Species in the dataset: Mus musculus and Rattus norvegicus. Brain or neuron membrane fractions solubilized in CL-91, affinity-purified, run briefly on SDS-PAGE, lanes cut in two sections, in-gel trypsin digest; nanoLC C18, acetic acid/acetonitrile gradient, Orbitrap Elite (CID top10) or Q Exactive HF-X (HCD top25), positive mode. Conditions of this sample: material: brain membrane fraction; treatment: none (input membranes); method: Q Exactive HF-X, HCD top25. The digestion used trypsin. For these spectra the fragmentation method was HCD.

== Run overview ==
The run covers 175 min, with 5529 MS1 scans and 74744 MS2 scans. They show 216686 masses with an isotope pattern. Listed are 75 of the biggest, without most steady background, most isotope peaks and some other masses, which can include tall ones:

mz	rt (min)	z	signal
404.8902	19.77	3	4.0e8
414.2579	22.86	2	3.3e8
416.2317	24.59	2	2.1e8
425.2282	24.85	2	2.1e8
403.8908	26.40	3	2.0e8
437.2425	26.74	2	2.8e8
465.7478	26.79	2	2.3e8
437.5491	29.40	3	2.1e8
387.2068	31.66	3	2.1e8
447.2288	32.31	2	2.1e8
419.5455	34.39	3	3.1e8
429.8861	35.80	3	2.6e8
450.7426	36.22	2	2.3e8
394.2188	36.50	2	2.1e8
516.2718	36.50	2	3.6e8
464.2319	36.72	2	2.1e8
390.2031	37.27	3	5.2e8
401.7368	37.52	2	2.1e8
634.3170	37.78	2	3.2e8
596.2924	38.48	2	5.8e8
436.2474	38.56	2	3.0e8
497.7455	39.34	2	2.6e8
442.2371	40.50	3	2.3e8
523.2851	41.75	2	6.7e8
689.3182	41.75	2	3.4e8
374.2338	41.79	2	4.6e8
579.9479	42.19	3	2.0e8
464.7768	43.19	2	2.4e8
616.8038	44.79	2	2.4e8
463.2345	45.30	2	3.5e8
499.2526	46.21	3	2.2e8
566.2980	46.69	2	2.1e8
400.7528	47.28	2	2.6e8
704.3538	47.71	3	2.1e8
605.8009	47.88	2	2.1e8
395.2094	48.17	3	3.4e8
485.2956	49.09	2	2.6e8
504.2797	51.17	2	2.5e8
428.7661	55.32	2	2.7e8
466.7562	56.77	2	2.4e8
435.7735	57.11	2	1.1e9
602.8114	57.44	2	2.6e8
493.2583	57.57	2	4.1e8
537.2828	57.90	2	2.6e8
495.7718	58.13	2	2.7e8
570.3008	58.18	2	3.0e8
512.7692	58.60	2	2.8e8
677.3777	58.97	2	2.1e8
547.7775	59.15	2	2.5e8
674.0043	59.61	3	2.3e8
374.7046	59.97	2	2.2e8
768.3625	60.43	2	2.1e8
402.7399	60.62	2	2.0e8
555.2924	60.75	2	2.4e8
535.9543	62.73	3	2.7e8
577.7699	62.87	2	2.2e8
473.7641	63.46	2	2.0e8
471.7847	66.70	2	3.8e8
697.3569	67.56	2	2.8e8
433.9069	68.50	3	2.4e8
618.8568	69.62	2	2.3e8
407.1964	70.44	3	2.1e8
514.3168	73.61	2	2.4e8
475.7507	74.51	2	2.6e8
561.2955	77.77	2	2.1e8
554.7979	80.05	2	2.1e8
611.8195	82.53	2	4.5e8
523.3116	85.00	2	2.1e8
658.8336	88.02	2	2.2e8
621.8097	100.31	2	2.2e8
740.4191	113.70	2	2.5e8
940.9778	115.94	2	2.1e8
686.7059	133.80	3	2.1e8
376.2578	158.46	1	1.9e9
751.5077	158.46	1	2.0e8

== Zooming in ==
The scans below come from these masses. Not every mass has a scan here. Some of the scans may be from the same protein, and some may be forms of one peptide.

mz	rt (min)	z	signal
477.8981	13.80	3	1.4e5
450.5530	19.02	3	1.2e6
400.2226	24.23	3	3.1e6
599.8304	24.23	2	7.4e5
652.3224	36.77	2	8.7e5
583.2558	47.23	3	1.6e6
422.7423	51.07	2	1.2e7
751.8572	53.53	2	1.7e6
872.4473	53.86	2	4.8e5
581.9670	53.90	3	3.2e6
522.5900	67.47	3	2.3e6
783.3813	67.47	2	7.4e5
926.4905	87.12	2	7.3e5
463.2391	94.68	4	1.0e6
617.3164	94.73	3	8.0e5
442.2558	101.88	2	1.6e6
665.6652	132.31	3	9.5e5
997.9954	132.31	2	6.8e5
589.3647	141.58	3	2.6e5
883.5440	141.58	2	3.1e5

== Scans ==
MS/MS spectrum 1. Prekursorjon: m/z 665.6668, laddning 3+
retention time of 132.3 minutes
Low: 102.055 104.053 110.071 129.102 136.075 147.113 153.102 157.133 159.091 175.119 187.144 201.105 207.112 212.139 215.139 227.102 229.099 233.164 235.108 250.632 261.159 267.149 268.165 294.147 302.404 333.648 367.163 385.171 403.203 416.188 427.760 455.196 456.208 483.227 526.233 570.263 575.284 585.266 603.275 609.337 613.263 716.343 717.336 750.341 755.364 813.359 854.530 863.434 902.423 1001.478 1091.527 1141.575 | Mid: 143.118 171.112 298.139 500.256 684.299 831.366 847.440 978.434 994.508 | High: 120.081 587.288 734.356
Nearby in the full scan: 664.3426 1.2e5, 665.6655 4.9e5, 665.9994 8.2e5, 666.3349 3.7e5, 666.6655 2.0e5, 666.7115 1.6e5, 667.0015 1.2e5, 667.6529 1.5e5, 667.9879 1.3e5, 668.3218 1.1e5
Peak annotations: 102.06 (E immonium), 104.05 (M immonium), 120.08 (F immonium), 143.12 (a2), 153.10 (b2-H2O), 171.11 (b2), 175.12 (y1), 201.11 (internal PM-CO), 207.11 (internal FS-CO), 227.10 (internal PE), 229.10 (internal PM), 233.16 (internal FI-CO), 235.11 (internal FS), 250.63 (y4++), 261.16 (internal FI), 268.17 (b3), 294.15 (y5++), 298.14 (internal PEA), 385.17 (internal PEAS), 403.20 (y3), 455.20 (internal PMPE), 456.21 (internal PEASA), 483.23 (y4-NH3), 500.26 (y4), 526.23 (internal PMPEA), 570.26 (y5-NH3), 587.29 (y5), 603.28 (internal PEASAF), 613.26 (internal PMPEAS), 716.34 (y6-H2O), 717.34 (y6-NH3), 734.36 (y6), 847.44 (y7), 994.51 (y8), 1001.48 (b10), 1141.58 (y9)
Possible sequences:
1. AVPMPEASAFFIFSPNNR [firm, 99%]

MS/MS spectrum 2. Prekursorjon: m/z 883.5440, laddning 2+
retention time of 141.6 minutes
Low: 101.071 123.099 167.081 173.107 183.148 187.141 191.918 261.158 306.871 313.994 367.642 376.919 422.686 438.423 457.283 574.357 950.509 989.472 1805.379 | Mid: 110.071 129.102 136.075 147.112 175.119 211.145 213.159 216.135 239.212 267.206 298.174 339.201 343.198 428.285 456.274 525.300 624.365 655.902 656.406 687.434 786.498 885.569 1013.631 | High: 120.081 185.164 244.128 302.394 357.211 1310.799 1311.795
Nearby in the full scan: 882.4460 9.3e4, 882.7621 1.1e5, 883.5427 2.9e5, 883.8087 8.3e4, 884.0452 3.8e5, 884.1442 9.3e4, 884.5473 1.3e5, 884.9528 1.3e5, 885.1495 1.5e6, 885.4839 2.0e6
Peak annotations: 101.07 (Q immonium), 129.10 (y1-H2O), 147.11 (y1), 185.16 (a2), 213.16 (b2), 244.13 (internal VSG), 298.17 (internal PSL), 339.20 (b4-H2O), 343.20 (internal VSGV), 357.21 (b4), 428.29 (a5), 456.27 (b5), 525.30 (internal PSLQV), 574.36 (y5), 624.37 (internal PSLQVV), 655.90 (y12++), 656.41 (y12++ isotope), 687.43 (y6), 786.50 (y7), 885.57 (y8), 1013.63 (y9), 1310.80 (y12), 1311.80 (y12 isotope)
Possible sequences:
1. LVSGVPSLQVVLNSIIK [firm, 99%]

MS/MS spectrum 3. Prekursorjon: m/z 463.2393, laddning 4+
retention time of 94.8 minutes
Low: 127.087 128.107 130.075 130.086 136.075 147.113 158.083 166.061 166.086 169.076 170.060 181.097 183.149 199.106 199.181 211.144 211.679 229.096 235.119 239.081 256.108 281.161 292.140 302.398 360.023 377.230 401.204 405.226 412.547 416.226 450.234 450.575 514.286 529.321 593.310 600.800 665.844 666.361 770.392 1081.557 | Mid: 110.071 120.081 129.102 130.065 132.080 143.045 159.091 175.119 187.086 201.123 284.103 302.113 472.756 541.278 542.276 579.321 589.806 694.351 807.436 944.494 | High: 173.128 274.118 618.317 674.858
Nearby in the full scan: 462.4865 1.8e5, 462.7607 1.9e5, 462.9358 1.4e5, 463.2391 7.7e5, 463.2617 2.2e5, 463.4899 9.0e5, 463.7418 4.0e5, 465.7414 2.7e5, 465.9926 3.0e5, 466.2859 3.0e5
Peak annotations: 110.07 (H immonium), 120.08 (F immonium), 159.09 (W immonium), 173.13 (internal SI-CO), 175.12 (y1), 201.12 (internal SI), 235.12 (internal PH), 274.12 (a2), 281.16 (y4-H2O++), 284.10 (b2-H2O), 292.14 (internal GPH), 302.11 (b2), 405.23 (internal LGPH), 412.55 (y10+++), 541.28 (y8++), 579.32 (y4), 589.81 (y9++), 618.32 (y10++), 674.86 (y11++), 694.35 (y5), 807.44 (y6), 944.49 (y7), 1081.56 (y8)
Possible sequences:
1. DWSILGPHHLDEFKR [firm, 99%]

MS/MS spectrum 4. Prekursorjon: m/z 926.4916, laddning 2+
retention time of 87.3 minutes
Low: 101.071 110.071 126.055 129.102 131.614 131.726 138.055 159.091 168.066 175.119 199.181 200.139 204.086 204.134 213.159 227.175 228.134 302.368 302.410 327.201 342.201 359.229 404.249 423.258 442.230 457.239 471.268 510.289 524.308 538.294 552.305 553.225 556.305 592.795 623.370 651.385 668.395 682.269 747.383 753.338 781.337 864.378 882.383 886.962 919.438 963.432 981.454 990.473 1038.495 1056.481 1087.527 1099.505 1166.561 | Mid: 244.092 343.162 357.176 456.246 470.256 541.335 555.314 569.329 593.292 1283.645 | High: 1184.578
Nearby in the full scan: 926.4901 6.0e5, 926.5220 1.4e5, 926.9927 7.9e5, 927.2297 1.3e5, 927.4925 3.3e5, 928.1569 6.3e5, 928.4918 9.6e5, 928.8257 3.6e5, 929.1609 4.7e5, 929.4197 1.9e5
Peak annotations: 101.07 (Q immonium), 129.10 (y1-H2O), 199.18 (a2), 200.14 (internal QV-CO), 204.13 (y2), 227.18 (b2), 228.13 (internal QV), 244.09 (internal DQ), 327.20 (internal QVV), 342.20 (b3), 343.16 (internal DQV), 357.18 (internal LDQ), 404.25 (y4), 442.23 (internal DQVV), 456.25 (internal LDQV), 470.26 (b4), 471.27 (b4 isotope), 541.34 (a5), 552.31 (b5-NH3), 553.23 (internal PPAGDD), 569.33 (b5), 592.80 (y12++), 593.29 (y12++ isotope), 668.40 (b6), 747.38 (y7), 919.44 (y9), 990.47 (y10), 1087.53 (y11), 1166.56 (y12-H2O), 1184.58 (y12), 1283.65 (y13)
Possible sequences:
1. LLDQVVPPAGDDEVTVGK [firm, 99%]

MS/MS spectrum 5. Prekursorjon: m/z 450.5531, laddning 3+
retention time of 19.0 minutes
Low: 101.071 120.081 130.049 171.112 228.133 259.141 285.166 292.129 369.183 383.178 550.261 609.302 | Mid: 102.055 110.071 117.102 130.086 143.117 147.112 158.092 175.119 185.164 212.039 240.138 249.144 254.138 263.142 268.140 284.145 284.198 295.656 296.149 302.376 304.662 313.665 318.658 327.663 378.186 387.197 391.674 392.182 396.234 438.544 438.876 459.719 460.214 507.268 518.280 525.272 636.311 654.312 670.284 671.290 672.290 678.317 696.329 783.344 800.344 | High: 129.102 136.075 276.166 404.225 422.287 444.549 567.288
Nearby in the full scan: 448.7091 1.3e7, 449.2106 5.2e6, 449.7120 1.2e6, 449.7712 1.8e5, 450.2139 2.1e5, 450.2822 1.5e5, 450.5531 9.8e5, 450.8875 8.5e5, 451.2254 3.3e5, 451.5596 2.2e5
Peak annotations: 101.07 (Q immonium), 102.06 (E immonium), 136.08 (Y immonium), 158.09 (y1-NH3), 175.12 (y1), 254.14 (b4-H2O++), 259.14 (y2-NH3), 263.14 (b4++), 268.14 (b2), 276.17 (y2), 284.15 (y4++), 292.13 (internal YQ), 318.66 (b5-H2O++), 327.66 (b5++), 383.18 (b6-H2O++), 387.20 (y3-NH3), 392.18 (b6++), 396.23 (b3), 404.23 (y3), 444.55 (precursor-H2O+++), 507.27 (b4-H2O), 525.27 (b4), 550.26 (y4-NH3), 567.29 (y4), 636.31 (b5-H2O), 654.31 (b5), 678.32 (y5-H2O), 696.33 (y5)
Possible sequences:
1. (pyro)-QRKEEEYQTR [firm, 99%]

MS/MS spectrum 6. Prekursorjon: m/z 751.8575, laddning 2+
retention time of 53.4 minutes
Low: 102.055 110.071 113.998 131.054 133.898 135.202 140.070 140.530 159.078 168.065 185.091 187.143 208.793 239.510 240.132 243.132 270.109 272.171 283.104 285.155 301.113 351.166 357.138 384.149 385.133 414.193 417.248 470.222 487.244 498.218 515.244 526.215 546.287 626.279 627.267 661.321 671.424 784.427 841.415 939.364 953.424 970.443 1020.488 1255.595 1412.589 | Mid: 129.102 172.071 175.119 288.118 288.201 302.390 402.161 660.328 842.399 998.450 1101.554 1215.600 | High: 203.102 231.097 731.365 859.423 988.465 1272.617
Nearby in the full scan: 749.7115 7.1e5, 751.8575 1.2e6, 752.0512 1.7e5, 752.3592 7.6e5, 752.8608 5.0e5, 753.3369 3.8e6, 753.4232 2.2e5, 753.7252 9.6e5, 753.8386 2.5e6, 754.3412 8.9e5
Peak annotations: 102.06 (E immonium), 172.07 (internal GN), 175.12 (y1), 203.10 (a2), 231.10 (b2), 243.13 (internal LE), 270.11 (b3-H2O), 283.10 (internal EGN-H2O), 285.16 (internal GNL), 288.12 (b3), 288.20 (y2), 301.11 (internal EGN), 384.15 (b4-H2O), 385.13 (b4-NH3), 402.16 (b4), 414.19 (internal EGNL), 417.25 (y3), 487.24 (a5), 498.22 (b5-NH3), 515.24 (b5), 546.29 (y4), 626.28 (b6-H2O), 627.27 (b6-NH3), 660.33 (y5), 661.32 (y5 isotope), 731.37 (y6), 841.42 (y7-H2O), 842.40 (y7-NH3), 859.42 (y7), 970.44 (y8-H2O), 988.47 (y8), 1101.55 (y9), 1215.60 (y10), 1255.60 (y11-NH3), 1272.62 (y11)
Possible sequences:
1. TEGNLEQANEELR [firm, 99%]

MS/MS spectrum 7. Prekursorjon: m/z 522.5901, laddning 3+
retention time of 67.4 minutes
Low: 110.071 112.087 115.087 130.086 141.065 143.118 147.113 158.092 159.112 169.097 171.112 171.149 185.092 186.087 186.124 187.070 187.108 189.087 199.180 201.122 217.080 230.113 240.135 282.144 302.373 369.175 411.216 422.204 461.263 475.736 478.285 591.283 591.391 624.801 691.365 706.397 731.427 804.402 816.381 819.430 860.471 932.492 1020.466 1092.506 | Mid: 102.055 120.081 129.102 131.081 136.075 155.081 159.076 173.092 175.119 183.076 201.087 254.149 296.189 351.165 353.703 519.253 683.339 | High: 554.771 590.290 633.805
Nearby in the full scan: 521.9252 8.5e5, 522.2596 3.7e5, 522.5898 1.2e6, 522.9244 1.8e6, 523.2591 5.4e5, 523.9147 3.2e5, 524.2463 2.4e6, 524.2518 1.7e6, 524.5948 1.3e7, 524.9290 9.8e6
Peak annotations: 102.06 (a1), 112.09 (R-NH3 immonium), 120.08 (F immonium), 131.08 (internal SA-CO), 141.07 (internal SA-H2O), 143.12 (internal AV-CO), 158.09 (y1-NH3), 159.08 (internal SA), 159.11 (internal VS-CO), 169.10 (internal VS-H2O), 171.11 (internal AV), 173.09 (a2), 175.12 (y1), 183.08 (b2-H2O), 187.11 (internal VS), 189.09 (internal SE-CO), 201.09 (b2), 217.08 (internal SE), 230.11 (internal SAA), 282.14 (b3-H2O), 296.19 (y4++), 353.70 (y5++), 369.18 (b4-H2O), 411.22 (y6++), 461.26 (y3-NH3), 475.74 (y7++), 478.29 (y3), 519.25 (y8++), 554.77 (y9++), 590.29 (y10++), 624.80 (y11-H2O++), 633.81 (y11++), 683.34 (y12++), 706.40 (y5), 804.40 (y6-NH3), 1020.47 (y8-NH3)
Possible sequences:
1. EAVSAASEDDIFRR [firm, 99%]

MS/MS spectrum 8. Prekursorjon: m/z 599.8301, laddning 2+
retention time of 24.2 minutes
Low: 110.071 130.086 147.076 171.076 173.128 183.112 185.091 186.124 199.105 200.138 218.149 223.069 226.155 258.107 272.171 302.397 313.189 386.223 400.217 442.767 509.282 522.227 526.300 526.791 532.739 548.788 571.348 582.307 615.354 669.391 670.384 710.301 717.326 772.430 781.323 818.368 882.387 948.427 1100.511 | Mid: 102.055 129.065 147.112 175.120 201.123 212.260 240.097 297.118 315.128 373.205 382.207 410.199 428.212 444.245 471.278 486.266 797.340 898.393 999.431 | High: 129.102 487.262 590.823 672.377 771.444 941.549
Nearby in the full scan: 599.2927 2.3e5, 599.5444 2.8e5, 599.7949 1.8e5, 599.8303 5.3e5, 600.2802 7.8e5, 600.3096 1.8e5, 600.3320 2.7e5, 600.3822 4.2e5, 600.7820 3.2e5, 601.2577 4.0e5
Peak annotations: 102.06 (a1), 175.12 (y1), 185.09 (internal PS), 186.12 (internal GK), 226.16 (internal KP), 240.10 (b2-H2O), 258.11 (b2), 297.12 (b3-H2O), 313.19 (internal KPS), 315.13 (b3), 386.22 (y7++), 400.22 (a4), 410.20 (b4-H2O), 428.21 (b4), 442.77 (y8++), 471.28 (y9++), 487.26 (y4), 526.30 (y10-H2O++), 526.79 (y10-NH3++), 590.82 (precursor-H2O++), 615.35 (y5), 672.38 (y6), 771.44 (y7), 941.55 (y9)
Possible sequences:
1. EQGLVGKPSQR [firm, 99%]

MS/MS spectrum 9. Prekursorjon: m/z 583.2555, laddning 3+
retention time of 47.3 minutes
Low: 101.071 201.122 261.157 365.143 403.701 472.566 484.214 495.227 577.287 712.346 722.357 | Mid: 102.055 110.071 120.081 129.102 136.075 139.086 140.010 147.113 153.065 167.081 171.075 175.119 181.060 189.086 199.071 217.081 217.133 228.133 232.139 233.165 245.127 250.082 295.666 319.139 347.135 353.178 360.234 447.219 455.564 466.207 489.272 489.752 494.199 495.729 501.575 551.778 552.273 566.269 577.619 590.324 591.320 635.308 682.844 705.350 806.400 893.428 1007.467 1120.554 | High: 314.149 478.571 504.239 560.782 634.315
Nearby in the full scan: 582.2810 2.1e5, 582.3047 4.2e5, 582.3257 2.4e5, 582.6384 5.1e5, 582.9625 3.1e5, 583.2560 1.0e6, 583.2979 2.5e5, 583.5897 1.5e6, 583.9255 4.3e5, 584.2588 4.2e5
Peak annotations: no assignments
Possible sequences: no confident match

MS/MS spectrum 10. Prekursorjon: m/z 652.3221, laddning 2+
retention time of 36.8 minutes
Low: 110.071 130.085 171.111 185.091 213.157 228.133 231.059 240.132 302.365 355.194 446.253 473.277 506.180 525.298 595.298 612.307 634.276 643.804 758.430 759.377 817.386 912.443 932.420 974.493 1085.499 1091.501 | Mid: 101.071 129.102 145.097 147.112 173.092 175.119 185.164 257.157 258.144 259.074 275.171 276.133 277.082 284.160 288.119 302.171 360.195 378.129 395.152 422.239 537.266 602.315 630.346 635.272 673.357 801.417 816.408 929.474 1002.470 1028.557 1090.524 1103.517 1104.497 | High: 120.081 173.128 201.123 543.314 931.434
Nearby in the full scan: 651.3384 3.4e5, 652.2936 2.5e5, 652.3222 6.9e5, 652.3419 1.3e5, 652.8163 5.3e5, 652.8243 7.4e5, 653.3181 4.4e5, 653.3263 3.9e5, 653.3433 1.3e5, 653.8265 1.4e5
Peak annotations: 129.10 (y1-H2O), 130.09 (y1-NH3), 145.10 (internal TA-CO), 147.11 (y1), 173.09 (internal TA), 173.13 (a2), 185.09 (internal SP), 201.12 (b2), 284.16 (b3-H2O), 288.12 (internal TAD), 302.17 (b3), 355.19 (b4-H2O), 525.30 (y5-H2O), 543.31 (y5), 630.35 (y6), 643.80 (precursor-NH3++), 816.41 (y8), 931.43 (y9), 1002.47 (y10), 1085.50 (y11-H2O), 1103.52 (y11)
Possible sequences:
1. SITADGESPPTTK [firm, 99%]

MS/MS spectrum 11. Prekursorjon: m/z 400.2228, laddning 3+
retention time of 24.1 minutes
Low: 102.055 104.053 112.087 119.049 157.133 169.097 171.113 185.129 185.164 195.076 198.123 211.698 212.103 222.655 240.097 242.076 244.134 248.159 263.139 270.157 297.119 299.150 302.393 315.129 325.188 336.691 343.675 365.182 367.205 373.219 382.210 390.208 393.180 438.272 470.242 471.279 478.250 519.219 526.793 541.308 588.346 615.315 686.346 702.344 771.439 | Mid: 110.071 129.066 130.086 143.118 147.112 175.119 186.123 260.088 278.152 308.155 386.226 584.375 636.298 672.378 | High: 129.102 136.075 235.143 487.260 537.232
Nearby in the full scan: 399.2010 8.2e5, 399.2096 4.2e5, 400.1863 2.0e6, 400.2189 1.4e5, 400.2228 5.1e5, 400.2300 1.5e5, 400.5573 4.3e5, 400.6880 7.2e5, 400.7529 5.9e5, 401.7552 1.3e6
Same neutral mass as scan 8, at another charge and at about the same time. Recurring here: that scan's b3, y1, y4, y6, y7, y7++ and y9++.
Peak annotations: 102.06 (a1), 112.09 (R-NH3 immonium), 175.12 (y1), 240.10 (b2-H2O), 244.13 (y4++), 297.12 (b3-H2O), 315.13 (b3), 336.69 (y6++), 386.23 (y7++), 390.21 (y3), 471.28 (y9++), 487.26 (y4), 526.79 (y10-NH3++), 672.38 (y6), 771.44 (y7)
Possible sequences:
1. EQGLVGKPSQR [firm, 99%]

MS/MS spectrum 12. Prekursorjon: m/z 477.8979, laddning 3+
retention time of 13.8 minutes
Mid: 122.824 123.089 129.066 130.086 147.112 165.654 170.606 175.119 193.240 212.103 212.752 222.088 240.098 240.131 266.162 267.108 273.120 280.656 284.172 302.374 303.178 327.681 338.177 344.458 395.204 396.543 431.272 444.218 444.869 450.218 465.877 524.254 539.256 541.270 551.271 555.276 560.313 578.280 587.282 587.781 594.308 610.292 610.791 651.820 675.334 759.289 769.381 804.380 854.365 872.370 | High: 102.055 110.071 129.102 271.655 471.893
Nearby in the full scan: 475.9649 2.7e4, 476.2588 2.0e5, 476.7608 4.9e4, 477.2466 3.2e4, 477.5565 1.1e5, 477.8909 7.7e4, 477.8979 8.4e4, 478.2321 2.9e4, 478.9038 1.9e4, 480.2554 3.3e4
Peak annotations: 102.06 (a1), 175.12 (y1), 271.66 (y4-H2O++), 280.66 (y4++), 303.18 (y2), 338.18 (y5++), 396.54 (y10+++), 431.27 (y3), 471.89 (precursor-H2O+++), 539.26 (b5-H2O), 560.31 (y4), 594.31 (y10++), 610.29 (b6-H2O), 651.82 (y11++), 675.33 (y5), 804.38 (y6), 854.37 (b8-H2O), 872.37 (b8)
Possible sequences:
1. EDGRVAEDEKQR [firm, 99%]

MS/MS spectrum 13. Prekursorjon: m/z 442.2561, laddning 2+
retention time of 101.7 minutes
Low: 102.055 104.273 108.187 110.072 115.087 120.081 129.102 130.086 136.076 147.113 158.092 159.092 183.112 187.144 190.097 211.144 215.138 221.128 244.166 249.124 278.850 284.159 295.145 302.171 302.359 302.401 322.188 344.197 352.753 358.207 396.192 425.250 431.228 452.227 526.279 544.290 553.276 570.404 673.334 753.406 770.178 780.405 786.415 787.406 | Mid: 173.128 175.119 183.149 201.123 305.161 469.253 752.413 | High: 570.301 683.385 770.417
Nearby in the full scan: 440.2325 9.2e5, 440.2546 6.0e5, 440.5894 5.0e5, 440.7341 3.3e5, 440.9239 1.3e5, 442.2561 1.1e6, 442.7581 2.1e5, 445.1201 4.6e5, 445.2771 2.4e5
Peak annotations: 120.08 (F immonium), 158.09 (y1-NH3), 173.13 (a2), 175.12 (y1), 183.11 (b2-H2O), 187.14 (internal IT-CO), 201.12 (b2), 215.14 (internal IT), 221.13 (internal TF-CO), 249.12 (internal TF), 284.16 (internal SIT-H2O), 295.15 (internal FF), 302.17 (internal SIT), 305.16 (y2-NH3), 322.19 (y2), 396.19 (internal TFF), 452.23 (y3-NH3), 469.25 (y3), 553.28 (y4-NH3), 570.30 (y4), 683.39 (y5), 752.41 (y6-H2O), 753.41 (y6-H2O isotope), 770.42 (y6)
Possible sequences:
1. ISITFFR [firm, 99%]

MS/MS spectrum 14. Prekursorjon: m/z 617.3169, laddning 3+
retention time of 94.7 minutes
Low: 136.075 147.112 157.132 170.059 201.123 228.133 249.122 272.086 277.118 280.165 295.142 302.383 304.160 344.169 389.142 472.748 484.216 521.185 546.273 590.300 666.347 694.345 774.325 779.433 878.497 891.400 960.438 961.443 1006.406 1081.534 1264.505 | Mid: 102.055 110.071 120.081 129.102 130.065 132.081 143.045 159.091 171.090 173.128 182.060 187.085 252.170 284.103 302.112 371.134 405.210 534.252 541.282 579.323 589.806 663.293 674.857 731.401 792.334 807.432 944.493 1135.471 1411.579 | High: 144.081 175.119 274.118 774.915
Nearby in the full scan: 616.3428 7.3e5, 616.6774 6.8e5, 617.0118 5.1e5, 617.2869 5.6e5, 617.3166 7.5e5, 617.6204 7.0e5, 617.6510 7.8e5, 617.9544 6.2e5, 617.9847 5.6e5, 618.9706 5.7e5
The same neutral mass as scan 3, at another charge and at about the same time. The peaks in common include scan 3's y4, y5, y6, y7, y8, y8++, y9++ and y11++.
Peak annotations: 102.06 (E immonium), 110.07 (H immonium), 120.08 (F immonium), 159.09 (W immonium), 173.13 (internal SI-CO), 175.12 (y1), 201.12 (internal SI), 249.12 (internal EF-CO), 274.12 (a2), 277.12 (internal EF), 284.10 (b2-H2O), 302.11 (b2), 371.13 (b3-H2O), 389.14 (b3), 405.21 (internal EFK), 472.75 (y7++), 484.22 (b4-H2O), 541.28 (y8++), 579.32 (y4), 589.81 (y9++), 590.30 (y9++ isotope), 666.35 (y11-NH3++), 674.86 (y11++), 694.35 (y5), 731.40 (y12++), 774.92 (y13++), 807.43 (y6), 944.49 (y7), 1081.53 (y8)
Possible sequences:
1. DWSILGPHHLDEFKR [firm, 99%]

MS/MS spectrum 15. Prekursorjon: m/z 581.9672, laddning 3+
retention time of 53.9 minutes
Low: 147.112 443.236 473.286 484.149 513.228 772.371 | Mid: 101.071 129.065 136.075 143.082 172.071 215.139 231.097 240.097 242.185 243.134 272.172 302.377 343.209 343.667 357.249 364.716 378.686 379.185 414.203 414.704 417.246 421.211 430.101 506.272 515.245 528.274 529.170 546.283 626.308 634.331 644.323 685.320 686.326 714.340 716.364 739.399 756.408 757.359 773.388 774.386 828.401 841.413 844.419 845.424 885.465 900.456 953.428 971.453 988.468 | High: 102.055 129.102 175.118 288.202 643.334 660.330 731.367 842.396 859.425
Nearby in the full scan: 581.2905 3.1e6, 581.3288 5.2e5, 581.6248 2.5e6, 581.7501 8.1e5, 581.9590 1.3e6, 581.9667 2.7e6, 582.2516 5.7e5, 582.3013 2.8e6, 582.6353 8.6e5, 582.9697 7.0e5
Compared with scan 6, the neutral mass is about 241.18 Da heavier. Shared peaks include that scan's y1, y2, y3, y4, y5, y6, y7 and y8. Moved by the same mass: scan 6's b4 to 643.33 (b6 here).
Peak annotations: 101.07 (Q immonium), 102.06 (E immonium), 172.07 (internal GN), 175.12 (y1), 215.14 (internal LE-CO), 231.10 (internal TE), 242.19 (b2), 243.13 (internal LE), 288.20 (y2), 414.20 (internal EGNL), 417.25 (y3), 421.21 (y7-H2O++), 443.24 (b8++), 528.27 (y4-H2O), 546.28 (y4), 626.31 (b6-NH3), 643.33 (b6), 660.33 (y5), 714.34 (y6-NH3), 731.37 (y6), 739.40 (b7-NH3), 841.41 (y7-H2O), 842.40 (y7-NH3), 859.43 (y7), 885.47 (b8), 988.47 (y8)
Possible sequences:
1. IKTEGNLEQANEELR [firm, 99%]

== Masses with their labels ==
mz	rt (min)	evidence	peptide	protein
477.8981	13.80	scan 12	EDGRVAEDEKQR	Rims1
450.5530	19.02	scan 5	(pyro)-QRKEEEYQTR	a variant or close relative of Rims1
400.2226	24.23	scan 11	EQGLVGKPSQR	Cacna1c
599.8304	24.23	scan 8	EQGLVGKPSQR	Cacna1c
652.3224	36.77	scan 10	SITADGESPPTTK	Cacna1c
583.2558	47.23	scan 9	unknown	-
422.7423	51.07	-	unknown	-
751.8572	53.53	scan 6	TEGNLEQANEELR	Cacna1c (or a close relative)
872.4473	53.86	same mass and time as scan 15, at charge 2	IKTEGNLEQANEELR	Cacna1c (or a close relative)
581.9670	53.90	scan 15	IKTEGNLEQANEELR	Cacna1c (or a close relative)
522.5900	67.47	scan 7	EAVSAASEDDIFRR	Cacna1c
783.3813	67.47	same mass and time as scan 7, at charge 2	EAVSAASEDDIFRR	Cacna1c
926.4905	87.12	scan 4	LLDQVVPPAGDDEVTVGK	Cacna1c (or a close relative)
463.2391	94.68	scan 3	DWSILGPHHLDEFKR	Cacna1c (or a close relative)
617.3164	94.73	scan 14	DWSILGPHHLDEFKR	Cacna1c (or a close relative)
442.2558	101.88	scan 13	ISITFFR	Cacna1c (or a close relative)
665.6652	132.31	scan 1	AVPMPEASAFFIFSPNNR	Cacna1c
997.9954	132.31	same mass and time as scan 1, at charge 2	AVPMPEASAFFIFSPNNR	Cacna1c
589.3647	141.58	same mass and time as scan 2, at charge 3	LVSGVPSLQVVLNSIIK	Cacna1c (or a close relative)
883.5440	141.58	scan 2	LVSGVPSLQVVLNSIIK	Cacna1c (or a close relative)

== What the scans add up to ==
- Scans 1, 2, 3, 4, 6, 7, 8, 10, 11, 13, 14 and 15: 10 peptides of Voltage-dependent L-type calcium channel subunit alpha-1C (Cacna1c, Q01815). These scans cover residues 247-263, 808-820, 871-888, 1323-1329, 1485-1499, 1572-1586, 1600-1617, 1636-1646 and 1685-1698 of its 2139 residues. 6 of the peptides could also come from a close relative.
- Scans 5 and 12: 2 peptides of Regulating synaptic membrane exocytosis protein 1 (Rims1, Q99NE5) or of its close relatives.